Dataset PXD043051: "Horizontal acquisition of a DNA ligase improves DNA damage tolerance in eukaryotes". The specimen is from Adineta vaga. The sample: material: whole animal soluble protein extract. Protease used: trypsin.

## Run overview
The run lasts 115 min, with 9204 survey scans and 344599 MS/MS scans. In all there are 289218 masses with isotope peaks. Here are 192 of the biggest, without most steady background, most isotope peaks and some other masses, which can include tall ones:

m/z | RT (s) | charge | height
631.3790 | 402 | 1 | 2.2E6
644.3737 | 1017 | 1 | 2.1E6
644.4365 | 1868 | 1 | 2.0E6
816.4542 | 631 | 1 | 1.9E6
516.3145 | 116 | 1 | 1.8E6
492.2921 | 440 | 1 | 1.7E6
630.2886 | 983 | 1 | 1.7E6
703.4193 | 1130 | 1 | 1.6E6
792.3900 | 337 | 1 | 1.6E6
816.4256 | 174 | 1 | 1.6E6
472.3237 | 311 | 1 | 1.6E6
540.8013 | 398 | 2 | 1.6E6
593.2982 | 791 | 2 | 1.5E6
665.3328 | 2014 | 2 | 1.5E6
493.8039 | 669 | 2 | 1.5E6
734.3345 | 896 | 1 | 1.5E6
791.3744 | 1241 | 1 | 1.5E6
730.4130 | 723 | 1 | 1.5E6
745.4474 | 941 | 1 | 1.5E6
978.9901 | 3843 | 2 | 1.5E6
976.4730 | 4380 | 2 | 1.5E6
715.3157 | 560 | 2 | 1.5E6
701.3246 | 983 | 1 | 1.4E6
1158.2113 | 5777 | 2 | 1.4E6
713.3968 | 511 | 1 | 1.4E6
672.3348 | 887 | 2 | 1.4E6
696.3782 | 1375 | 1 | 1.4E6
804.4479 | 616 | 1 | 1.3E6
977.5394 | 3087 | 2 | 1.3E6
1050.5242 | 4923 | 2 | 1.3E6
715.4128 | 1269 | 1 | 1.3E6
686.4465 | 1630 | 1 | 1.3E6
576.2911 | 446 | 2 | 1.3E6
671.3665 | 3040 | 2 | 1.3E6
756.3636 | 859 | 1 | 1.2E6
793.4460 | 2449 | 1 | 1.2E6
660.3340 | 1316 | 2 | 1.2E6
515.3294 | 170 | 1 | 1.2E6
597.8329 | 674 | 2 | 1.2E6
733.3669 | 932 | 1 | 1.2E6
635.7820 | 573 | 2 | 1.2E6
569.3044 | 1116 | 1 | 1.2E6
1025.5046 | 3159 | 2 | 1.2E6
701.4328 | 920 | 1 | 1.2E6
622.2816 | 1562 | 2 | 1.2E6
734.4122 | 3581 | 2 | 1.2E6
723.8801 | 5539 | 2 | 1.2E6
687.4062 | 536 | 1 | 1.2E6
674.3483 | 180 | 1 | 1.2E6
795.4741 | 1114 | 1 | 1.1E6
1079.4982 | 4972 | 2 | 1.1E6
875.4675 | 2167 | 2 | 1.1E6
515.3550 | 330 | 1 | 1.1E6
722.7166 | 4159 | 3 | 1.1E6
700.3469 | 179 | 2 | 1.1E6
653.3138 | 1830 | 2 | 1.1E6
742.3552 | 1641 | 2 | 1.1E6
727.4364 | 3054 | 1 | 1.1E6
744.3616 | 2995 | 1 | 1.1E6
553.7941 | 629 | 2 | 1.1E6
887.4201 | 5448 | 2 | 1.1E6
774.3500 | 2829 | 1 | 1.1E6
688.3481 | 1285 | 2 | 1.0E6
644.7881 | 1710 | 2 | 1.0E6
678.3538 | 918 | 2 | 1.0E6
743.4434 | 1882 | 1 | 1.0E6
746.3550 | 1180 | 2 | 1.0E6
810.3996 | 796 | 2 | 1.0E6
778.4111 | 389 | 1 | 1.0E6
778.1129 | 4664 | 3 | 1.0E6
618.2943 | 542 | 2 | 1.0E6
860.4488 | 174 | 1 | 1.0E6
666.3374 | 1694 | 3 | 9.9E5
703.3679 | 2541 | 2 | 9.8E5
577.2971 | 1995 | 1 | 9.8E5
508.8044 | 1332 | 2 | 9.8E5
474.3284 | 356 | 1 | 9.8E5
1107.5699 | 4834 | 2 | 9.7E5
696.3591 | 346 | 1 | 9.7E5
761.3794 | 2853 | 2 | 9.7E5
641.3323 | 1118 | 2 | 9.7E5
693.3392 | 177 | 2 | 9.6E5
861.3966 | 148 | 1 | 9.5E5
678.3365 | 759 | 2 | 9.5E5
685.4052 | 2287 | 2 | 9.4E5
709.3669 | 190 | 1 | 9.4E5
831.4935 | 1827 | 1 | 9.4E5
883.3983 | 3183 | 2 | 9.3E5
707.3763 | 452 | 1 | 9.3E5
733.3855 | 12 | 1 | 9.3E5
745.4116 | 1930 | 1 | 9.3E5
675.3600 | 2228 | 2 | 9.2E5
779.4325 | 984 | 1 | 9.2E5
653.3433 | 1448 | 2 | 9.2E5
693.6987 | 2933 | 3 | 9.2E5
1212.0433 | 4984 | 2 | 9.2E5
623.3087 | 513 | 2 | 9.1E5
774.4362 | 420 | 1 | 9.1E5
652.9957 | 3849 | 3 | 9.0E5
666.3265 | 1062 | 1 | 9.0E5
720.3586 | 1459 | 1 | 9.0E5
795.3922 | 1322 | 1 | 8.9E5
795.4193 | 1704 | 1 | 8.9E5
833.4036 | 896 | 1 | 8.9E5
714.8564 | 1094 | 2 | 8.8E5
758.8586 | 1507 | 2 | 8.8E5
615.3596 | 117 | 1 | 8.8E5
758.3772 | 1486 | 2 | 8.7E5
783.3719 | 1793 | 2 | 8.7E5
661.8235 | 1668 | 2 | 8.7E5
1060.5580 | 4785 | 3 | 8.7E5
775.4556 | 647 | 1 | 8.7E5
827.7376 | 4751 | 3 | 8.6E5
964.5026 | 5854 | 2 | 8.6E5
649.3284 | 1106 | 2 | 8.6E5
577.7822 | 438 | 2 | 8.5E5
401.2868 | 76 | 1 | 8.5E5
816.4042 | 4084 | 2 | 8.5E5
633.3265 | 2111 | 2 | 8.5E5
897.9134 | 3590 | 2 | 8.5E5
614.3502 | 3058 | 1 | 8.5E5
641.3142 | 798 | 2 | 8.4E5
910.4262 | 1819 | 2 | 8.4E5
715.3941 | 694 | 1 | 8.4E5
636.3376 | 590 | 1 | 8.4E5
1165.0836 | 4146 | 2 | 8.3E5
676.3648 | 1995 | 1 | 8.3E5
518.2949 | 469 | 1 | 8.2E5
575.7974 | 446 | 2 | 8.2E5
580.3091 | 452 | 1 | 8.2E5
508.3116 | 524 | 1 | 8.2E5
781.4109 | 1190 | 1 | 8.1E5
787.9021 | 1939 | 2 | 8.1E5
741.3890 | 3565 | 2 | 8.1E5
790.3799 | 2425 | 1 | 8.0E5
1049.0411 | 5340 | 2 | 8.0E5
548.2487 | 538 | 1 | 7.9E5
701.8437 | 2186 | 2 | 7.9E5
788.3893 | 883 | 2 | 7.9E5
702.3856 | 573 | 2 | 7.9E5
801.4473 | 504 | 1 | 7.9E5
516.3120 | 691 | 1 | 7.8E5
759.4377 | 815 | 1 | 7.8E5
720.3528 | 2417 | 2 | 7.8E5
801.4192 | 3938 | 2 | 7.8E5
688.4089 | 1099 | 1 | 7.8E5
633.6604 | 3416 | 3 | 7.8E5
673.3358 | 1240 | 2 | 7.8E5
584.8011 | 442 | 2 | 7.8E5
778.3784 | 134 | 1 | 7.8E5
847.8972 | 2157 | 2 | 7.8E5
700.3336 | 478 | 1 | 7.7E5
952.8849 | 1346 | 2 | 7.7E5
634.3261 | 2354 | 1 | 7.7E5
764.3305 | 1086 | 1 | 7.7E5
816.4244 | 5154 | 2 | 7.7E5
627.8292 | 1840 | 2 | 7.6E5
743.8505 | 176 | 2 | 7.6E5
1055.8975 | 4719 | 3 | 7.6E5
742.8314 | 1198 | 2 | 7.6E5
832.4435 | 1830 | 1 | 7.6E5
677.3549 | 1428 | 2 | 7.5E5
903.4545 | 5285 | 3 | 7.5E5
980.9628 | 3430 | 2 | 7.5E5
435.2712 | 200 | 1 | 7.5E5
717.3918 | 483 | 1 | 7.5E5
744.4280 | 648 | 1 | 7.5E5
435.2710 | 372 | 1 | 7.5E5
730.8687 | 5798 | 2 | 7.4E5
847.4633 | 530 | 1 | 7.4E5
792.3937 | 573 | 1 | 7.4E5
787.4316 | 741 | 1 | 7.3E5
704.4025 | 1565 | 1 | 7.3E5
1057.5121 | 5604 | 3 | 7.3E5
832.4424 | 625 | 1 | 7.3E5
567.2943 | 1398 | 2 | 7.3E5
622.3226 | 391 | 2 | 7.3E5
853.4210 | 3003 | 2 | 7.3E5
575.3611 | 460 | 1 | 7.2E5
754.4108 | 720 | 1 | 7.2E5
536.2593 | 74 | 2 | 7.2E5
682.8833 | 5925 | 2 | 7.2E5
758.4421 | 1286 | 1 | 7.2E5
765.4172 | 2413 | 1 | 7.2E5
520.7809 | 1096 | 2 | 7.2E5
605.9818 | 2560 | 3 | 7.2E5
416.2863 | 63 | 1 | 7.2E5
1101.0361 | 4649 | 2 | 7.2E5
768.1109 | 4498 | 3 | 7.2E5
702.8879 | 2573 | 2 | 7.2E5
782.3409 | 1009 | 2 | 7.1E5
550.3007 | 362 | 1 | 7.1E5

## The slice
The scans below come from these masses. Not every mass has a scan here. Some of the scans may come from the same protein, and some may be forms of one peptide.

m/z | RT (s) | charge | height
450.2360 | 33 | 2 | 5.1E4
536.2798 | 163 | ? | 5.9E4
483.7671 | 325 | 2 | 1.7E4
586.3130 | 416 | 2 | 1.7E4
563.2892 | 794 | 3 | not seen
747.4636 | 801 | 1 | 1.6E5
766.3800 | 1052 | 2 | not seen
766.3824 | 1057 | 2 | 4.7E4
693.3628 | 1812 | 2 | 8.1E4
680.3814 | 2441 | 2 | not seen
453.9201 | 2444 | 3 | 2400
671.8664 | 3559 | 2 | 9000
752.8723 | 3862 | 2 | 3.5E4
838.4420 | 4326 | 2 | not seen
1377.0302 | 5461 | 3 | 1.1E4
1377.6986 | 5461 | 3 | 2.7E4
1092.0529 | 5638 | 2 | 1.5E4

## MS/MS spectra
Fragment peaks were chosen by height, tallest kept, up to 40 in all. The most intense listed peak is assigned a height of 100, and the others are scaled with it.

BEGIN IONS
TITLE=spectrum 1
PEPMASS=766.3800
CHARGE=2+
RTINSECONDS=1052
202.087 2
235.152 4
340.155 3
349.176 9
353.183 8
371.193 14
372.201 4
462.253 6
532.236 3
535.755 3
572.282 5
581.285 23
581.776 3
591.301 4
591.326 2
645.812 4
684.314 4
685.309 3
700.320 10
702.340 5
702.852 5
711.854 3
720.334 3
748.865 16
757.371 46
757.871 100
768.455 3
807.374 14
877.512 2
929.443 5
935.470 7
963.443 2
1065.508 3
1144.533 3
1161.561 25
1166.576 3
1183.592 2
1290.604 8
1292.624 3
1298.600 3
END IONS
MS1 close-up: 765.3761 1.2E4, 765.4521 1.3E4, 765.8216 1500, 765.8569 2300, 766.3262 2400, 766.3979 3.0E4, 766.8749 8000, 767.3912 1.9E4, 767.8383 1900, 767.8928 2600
Putative IDs: {"QLEPEKSEEIDSK": "99%"}
Fragment annotation: 349.176 y3, 353.183 b3-H2O, 371.193 b3, 462.253 y4, 535.755 b9++, 572.282 y10-H2O++, 581.285 y10++, 591.301 y5, 645.812 y11++, 684.314 b12-H2O++, 700.320 int PEKSEE, 702.340 y12++, 720.334 y6, 757.371 parent-H2O++, 757.871 parent-NH3++, 807.374 y7, 935.470 y8, 1144.533 y10-NH3, 1161.561 y10, 1166.576 b10-NH3, 1183.592 b10, 1290.604 y11, 1298.600 b11

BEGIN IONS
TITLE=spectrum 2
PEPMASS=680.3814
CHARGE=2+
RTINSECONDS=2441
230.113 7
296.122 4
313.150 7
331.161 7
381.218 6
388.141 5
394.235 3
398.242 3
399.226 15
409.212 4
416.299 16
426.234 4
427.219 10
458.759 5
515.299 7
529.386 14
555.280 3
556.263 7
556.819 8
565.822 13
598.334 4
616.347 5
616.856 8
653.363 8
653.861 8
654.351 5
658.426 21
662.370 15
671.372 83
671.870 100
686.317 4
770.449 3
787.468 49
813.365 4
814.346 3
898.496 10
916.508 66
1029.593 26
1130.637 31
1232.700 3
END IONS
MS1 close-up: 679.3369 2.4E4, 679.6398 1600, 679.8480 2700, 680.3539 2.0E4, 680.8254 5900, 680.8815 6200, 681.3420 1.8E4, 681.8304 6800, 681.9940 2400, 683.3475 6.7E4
Putative IDs: {"QTTIEEELLKR": "99%"}
Fragment annotation: 230.113 b2, 313.150 b3-H2O, 331.161 b3, 394.235 y6++, 416.299 y3, 426.234 b4-H2O, 427.219 b4-NH3, 458.759 y7++, 515.299 y8++, 529.386 y4, 555.280 b5-H2O, 556.263 b5-NH3, 556.819 y9-H2O++, 565.822 y9++, 616.347 y10++, 658.426 y5, 671.372 parent-H2O++, 671.870 parent-NH3++, 770.449 y6-NH3, 787.468 y6, 813.365 b7-H2O, 814.346 b7-NH3, 898.496 y7-H2O, 916.508 y7, 1029.593 y8, 1130.637 y9

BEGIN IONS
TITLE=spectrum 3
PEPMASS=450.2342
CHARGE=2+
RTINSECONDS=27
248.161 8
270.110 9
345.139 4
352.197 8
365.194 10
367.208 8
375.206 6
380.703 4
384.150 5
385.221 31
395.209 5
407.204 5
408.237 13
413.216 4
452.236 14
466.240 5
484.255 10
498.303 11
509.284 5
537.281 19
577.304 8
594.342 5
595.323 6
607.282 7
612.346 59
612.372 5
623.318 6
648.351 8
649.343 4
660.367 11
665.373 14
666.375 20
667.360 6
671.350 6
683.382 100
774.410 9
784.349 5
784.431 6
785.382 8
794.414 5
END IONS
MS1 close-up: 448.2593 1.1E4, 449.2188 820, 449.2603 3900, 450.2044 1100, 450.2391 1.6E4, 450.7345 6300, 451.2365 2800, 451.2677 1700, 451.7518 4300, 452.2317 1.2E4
Putative IDs: {"DTANIHTK": "99%"}
Fragment annotation: 248.161 y2, 270.110 b3-H2O, 352.197 int IHT, 365.194 int NIH, 367.208 y3-H2O, 384.150 b4-H2O, 385.221 y3, 466.240 int NIHT, 498.303 y4, 595.323 y5-NH3, 612.346 y5, 665.373 y6-H2O, 683.382 y6, 784.431 y7

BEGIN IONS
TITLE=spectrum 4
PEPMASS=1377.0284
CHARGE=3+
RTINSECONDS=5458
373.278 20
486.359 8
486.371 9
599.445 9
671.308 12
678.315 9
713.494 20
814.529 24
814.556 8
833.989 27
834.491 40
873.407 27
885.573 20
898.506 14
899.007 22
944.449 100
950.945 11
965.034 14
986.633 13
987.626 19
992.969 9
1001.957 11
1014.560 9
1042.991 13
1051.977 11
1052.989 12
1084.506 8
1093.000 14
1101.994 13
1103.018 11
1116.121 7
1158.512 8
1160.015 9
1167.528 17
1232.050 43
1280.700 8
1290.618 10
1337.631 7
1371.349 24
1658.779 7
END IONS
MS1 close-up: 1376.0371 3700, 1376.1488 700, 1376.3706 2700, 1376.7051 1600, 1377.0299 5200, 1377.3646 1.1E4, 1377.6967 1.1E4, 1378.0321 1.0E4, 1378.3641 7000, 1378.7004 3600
Putative IDs: not identified

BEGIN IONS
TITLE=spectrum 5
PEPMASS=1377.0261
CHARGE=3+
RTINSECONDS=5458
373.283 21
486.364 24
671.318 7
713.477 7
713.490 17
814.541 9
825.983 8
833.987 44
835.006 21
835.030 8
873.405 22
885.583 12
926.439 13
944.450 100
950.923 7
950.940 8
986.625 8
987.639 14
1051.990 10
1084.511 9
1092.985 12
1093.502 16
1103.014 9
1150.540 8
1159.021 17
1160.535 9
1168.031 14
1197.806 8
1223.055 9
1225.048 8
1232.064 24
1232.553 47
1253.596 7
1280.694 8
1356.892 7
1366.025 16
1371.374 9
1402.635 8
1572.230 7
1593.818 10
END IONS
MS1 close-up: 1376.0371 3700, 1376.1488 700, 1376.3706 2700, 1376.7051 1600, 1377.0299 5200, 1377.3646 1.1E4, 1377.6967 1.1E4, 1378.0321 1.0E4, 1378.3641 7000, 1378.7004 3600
Putative IDs: unidentified

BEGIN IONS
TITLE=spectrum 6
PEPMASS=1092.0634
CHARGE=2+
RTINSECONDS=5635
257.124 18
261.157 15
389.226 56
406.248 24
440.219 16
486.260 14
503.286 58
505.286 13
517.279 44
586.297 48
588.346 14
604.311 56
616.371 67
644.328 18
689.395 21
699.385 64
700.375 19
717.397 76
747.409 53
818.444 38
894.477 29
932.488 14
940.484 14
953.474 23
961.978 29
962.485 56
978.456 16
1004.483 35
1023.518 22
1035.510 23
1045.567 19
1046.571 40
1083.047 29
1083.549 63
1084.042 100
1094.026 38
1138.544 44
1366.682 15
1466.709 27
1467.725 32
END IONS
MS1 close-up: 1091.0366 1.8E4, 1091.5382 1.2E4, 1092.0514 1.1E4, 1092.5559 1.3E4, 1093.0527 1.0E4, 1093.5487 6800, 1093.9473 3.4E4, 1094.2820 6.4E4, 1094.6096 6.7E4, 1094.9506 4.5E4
Putative IDs: {"LFQQSITNLDEFMLNIEK": "99%"}
Fragment annotation: 257.124 int QQ, 261.157 b2, 389.226 b3, 486.260 y4-NH3, 503.286 y4, 517.279 b4, 586.297 b5-H2O, 604.311 b5, 616.371 y5, 699.385 b6-H2O, 700.375 b6-NH3, 717.397 b6, 747.409 y6, 818.444 b7, 894.477 y7, 932.488 b8, 953.474 y16-NH3++, 961.978 y16++, 962.485 y16++ M+1, 1023.518 y8, 1035.510 y17++, 1045.567 b9, 1083.047 parent-H2O++, 1083.549 parent-NH3++, 1084.042 parent-NH3++ M+1, 1138.544 y9, 1466.709 y12

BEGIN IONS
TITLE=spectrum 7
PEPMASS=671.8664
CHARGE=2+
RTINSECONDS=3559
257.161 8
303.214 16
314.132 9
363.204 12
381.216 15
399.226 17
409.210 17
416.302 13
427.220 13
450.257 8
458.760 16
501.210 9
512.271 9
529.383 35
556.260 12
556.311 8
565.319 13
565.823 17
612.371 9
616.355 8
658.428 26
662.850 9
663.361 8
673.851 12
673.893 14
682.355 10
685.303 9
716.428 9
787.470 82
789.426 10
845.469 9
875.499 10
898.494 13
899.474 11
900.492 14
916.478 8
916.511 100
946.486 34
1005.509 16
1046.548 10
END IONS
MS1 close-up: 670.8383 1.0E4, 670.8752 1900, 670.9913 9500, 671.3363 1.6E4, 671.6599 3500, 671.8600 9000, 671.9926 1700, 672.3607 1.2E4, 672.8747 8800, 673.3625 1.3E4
Compared with scan 2, this peptide measures about 17.03 Da lighter. Recurring here: scan 2's y3, y4, y5, y6, y7, y7++, y9++ and y10++. Shifted by that mass: scan 2's b3 to 314.132.
Putative IDs: {"[-17.0265]-QTTIEEELLKR": "99%"}
Fragment annotation: 303.214 y2, 314.132 b3, 399.226 a4, 409.210 b4-H2O, 416.302 y3, 427.220 b4, 458.760 y7++, 529.383 y4, 556.260 b5, 565.823 y9++, 616.355 y10++, 658.428 y5, 662.850 parent-H2O++, 663.361 parent-NH3++, 685.303 b6, 787.470 y6, 898.494 y7-H2O, 899.474 y7-NH3, 916.511 y7

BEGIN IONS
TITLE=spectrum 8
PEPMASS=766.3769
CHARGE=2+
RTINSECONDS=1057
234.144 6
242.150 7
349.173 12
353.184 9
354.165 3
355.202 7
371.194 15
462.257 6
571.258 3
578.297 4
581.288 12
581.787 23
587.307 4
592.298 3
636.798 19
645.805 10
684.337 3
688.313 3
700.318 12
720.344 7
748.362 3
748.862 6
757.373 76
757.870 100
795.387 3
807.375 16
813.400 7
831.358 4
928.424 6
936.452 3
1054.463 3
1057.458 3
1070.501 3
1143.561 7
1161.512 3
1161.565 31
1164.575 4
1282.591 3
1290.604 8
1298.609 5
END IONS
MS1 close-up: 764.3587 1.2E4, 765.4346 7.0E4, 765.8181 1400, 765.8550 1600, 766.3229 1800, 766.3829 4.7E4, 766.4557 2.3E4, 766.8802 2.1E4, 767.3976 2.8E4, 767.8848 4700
The same precursor as scan 1 and at about the same time. Recurring here: that scan's y3, y4, y6, y7, y10, y10++, y11 and y11++.
Putative IDs: {"QLEPEKSEEIDSK": "99%"}
Fragment annotation: 234.144 y2, 242.150 b2, 349.173 y3, 353.184 b3-H2O, 354.165 b3-NH3, 371.194 b3, 462.257 y4, 581.288 y10++, 592.298 b10++, 636.798 y11-H2O++, 645.805 y11++, 700.318 int PEKSEE, 720.344 y6, 757.373 parent-H2O++, 757.870 parent-NH3++, 795.387 b7-NH3, 807.375 y7, 1070.501 b9, 1143.561 y10-H2O, 1161.565 y10, 1290.604 y11, 1298.609 b11

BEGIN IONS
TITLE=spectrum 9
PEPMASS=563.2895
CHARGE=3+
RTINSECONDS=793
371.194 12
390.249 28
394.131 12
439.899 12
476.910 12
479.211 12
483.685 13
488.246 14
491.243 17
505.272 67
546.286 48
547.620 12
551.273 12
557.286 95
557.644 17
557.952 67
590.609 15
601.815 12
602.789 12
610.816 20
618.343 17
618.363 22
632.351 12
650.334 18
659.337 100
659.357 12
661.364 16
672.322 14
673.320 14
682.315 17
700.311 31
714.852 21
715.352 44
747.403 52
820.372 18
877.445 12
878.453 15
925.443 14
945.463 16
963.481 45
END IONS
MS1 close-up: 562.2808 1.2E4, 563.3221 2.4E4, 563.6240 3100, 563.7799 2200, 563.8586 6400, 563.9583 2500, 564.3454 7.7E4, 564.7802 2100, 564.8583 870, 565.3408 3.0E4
Against scan 1, this peptide measures about 156.10 Da heavier. Recurring here: scan 1's b3. Shifted by that mass, divided by the ion's charge: that scan's y3 to 505.272 (y4 here), y4 to 618.363 (y5 here), y5 to 747.403 (y6 here), y7 to 963.481 (y8 here), y10++ to 659.337 (y11++ here).
Putative IDs: {"QLEPEKSEEIDSKR": "99%"}
Fragment annotation: 371.194 b3, 390.249 y3, 488.246 y4-NH3, 505.272 y4, 546.286 y9++, 557.286 parent-H2O+++, 601.815 y10-H2O++, 610.816 y10++, 618.363 y5, 650.334 y11-H2O++, 659.337 y11++, 714.852 y12-H2O++, 715.352 y12-NH3++, 747.403 y6, 945.463 y8-H2O, 963.481 y8

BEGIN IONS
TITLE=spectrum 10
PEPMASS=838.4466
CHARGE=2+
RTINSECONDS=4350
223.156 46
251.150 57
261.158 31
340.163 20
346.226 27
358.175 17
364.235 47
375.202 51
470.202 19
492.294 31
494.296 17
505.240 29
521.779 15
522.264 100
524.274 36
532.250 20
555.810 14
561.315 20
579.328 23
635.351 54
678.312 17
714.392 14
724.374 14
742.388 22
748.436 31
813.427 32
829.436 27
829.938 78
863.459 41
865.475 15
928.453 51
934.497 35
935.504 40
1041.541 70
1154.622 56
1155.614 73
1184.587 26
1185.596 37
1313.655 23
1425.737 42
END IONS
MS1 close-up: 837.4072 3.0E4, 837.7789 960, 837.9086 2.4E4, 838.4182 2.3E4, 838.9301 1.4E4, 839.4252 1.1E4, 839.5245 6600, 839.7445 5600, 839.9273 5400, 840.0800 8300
Putative IDs: {"HLLQSYADLIFNNK": "99%"}
Fragment annotation: 223.156 a2, 251.150 b2, 261.158 y2, 346.226 b3-H2O, 358.175 y3-NH3, 364.235 b3, 375.202 y3, 492.294 b4, 505.240 y4-NH3, 522.264 y4, 561.315 b5-H2O, 579.328 b5, 635.351 y5, 714.392 a6, 724.374 b6-H2O, 742.388 b6, 748.436 y6, 813.427 b7, 829.436 parent-H2O++, 829.938 parent-NH3++, 863.459 y7, 928.453 b8, 934.497 y8, 935.504 y8 M+1, 1041.541 b9, 1154.622 b10, 1184.587 y10, 1185.596 y10 M+1, 1425.737 y12

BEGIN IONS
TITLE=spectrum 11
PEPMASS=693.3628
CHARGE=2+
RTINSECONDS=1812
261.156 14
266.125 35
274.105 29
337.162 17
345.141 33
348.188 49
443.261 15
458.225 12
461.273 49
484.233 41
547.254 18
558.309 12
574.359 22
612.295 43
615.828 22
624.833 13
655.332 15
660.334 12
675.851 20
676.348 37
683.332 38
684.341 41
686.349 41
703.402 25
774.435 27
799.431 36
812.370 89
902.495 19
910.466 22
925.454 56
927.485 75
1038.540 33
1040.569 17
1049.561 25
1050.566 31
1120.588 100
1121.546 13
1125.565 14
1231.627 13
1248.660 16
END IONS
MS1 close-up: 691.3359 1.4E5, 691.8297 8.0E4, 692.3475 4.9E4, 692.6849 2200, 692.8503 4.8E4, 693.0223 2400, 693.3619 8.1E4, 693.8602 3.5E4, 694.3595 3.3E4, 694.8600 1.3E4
Putative IDs: {"HQAFQAEILSNK": "99%"}
Fragment annotation: 261.156 y2, 266.125 b2, 337.162 b3, 348.188 y3, 443.261 y4-H2O, 461.273 y4, 484.233 b4, 574.359 y5, 612.295 b5, 615.828 y11-H2O++, 624.833 y11++, 655.332 a6, 683.332 b6, 703.402 y6, 774.435 y7, 812.370 b7, 902.495 y8, 925.454 b8, 1038.540 b9, 1049.561 y9, 1050.566 y9 M+1, 1120.588 y10, 1125.565 b10, 1231.627 y11-NH3, 1248.660 y11

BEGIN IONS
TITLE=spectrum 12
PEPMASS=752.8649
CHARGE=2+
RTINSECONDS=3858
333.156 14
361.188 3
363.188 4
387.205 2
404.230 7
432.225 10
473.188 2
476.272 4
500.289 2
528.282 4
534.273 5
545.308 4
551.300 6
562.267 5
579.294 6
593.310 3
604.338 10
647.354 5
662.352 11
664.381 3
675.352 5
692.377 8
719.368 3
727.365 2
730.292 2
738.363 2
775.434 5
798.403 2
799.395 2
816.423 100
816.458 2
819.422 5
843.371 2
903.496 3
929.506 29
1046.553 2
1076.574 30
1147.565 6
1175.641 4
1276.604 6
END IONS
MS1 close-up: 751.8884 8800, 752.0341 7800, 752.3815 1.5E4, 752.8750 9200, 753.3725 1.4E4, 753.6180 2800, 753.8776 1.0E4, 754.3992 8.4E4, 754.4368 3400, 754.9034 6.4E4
Putative IDs: {"DIEDEQIWLSEK": "90%"}
Fragment annotation: 363.188 y3, 473.188 b4, 476.272 y4, 662.352 y5, 730.292 b6, 775.434 y6, 843.371 b7, 903.496 y7, 1147.565 y9, 1276.604 y10

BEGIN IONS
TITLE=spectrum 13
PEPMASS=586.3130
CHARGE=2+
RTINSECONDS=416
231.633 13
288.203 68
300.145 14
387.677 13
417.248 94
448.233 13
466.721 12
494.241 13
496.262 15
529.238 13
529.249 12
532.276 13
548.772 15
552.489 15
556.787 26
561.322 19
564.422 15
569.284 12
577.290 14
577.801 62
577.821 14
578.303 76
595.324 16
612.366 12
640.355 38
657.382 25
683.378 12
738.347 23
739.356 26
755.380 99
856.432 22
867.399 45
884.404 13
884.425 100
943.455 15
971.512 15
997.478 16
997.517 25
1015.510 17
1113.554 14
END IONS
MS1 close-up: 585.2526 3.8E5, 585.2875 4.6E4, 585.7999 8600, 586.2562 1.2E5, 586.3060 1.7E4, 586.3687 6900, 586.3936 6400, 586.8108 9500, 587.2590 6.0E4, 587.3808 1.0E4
Putative IDs: {"RQQQVDELR": "98%"}
Fragment annotation: 288.203 y2, 417.248 y3, 532.276 y4, 577.801 parent-NH3++, 578.303 parent-NH3++ M+1, 640.355 b5, 738.347 b6-NH3, 755.380 b6, 856.432 a7, 867.399 b7-NH3, 884.425 b7, 997.517 b8, 1015.510 y8

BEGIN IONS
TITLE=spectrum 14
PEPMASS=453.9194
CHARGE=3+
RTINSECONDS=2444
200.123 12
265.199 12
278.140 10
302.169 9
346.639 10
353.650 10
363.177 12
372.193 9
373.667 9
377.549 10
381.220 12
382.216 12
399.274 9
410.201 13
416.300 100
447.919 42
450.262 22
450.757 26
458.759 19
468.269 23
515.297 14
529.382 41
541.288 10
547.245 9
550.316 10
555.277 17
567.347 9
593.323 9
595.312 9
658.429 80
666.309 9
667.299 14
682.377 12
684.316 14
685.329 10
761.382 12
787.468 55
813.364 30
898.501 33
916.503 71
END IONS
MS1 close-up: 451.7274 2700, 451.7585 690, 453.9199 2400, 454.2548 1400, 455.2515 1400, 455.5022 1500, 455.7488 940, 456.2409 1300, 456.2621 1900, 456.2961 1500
Same neutral mass as scan 2, at another charge and at about the same time. Recurring here: that scan's y3, y4, y5, y6, y7, y7++ and y8++.
Putative IDs: {"QTTIEEELLKR": "99%"}
Fragment annotation: 265.199 y4++, 399.274 y3-NH3, 416.300 y3, 447.919 parent-H2O+++, 458.759 y7++, 515.297 y8++, 529.382 y4, 555.277 b5-H2O, 593.323 b10++, 658.429 y5, 684.316 b6-H2O, 787.468 y6, 813.364 b7-H2O, 898.501 y7-H2O, 916.503 y7

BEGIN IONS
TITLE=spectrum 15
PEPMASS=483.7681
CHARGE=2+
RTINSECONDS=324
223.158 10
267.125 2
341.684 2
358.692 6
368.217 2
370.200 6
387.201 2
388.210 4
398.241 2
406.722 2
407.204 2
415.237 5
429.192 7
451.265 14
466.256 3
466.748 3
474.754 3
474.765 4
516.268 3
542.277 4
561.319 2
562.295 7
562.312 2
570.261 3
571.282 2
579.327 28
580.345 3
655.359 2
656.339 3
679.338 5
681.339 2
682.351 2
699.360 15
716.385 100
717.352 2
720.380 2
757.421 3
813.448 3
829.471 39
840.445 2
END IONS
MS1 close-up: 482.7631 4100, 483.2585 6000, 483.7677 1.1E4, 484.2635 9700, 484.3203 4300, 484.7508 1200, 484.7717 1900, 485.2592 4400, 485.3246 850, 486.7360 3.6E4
Putative IDs: {"HLHQYLR": "99%"}
Fragment annotation: 223.158 a2, 358.692 y5++, 370.200 b3-H2O, 388.210 b3, 406.722 y6-NH3++, 415.237 y6++, 429.192 int HQY, 451.265 y3, 474.765 parent-H2O++, 516.268 b4, 561.319 y4-H2O, 562.295 y4-NH3, 579.327 y4, 679.338 b5, 699.360 y5-NH3, 716.385 y5, 829.471 y6

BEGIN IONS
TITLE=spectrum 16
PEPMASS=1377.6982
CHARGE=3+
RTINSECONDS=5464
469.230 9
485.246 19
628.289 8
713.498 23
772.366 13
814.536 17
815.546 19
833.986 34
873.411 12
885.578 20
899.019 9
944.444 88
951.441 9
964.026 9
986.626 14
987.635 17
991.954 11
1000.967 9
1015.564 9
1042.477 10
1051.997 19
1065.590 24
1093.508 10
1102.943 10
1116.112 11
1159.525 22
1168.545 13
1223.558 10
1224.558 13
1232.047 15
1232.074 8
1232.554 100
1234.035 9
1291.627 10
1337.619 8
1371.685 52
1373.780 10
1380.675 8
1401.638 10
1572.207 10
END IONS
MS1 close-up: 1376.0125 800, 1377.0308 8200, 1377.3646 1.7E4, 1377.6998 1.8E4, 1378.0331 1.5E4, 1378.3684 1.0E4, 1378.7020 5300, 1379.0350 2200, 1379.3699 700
Putative IDs: {"HLYAGESTATTDQPDSQLATTM[+15.9949]EPLENNLTATNLLLLK": "60%"}
Fragment annotation: 469.230 int EPLE, 485.246 b4, 713.498 y6, 814.536 y7, 833.986 y15++, 885.578 y8, 986.626 y9, 987.635 y9 M+1, 1159.525 b22-H2O++, 1371.685 parent-H2O+++

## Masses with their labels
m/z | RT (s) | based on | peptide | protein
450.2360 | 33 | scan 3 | DTANIHTK | Spectrin beta chain (A0A814U5V8)
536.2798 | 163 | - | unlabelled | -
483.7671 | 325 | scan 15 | HLHQYLR | Spectrin beta chain (A0A814U5V8)
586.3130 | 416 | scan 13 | RQQQVDELR | Spectrin beta chain (A0A814U5V8)
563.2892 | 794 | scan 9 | QLEPEKSEEIDSKR | Spectrin beta chain (A0A814U5V8)
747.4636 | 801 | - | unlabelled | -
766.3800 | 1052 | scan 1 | QLEPEKSEEIDSK | Spectrin beta chain (A0A814U5V8)
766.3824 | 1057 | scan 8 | QLEPEKSEEIDSK | Spectrin beta chain (A0A814U5V8)
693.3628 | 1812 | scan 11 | HQAFQAEILSNK | Spectrin beta chain (A0A814U5V8)
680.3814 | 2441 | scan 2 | QTTIEEELLKR | Spectrin beta chain (A0A814U5V8)
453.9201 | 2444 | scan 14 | QTTIEEELLKR | Spectrin beta chain (A0A814U5V8)
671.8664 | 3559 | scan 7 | [-17.0265]-QTTIEEELLKR | Spectrin beta chain (A0A814U5V8)
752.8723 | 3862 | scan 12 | DIEDEQIWLSEK | Spectrin beta chain (A0A814U5V8)
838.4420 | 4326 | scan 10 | HLLQSYADLIFNNK | Spectrin beta chain (A0A814U5V8)
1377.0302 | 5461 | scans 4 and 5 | unlabelled | -
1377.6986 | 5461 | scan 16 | HLYAGESTATTDQPDSQLATTM[+15.9949]EPLENNLTATNLLLLK (uncertain) | Spectrin beta chain (A0A814U5V8), if the peptide is right
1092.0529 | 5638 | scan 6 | LFQQSITNLDEFMLNIEK | Spectrin beta chain (A0A814U5V8)

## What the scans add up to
- Scans 1, 2, 3, 6, 7, 8, 9, 10, 11, 12, 13, 14 and 15: 10 peptides of Spectrin beta chain (EDS130_LOCUS23648, A0A814U5V8, Adineta ricciae). These scans cover residues 1341-1348, 1352-1363, 1422-1439, 1478-1496, 1504-1517, 1543-1561 and 1563-1576 of its 2428 residues. Scan 16 may belong here too.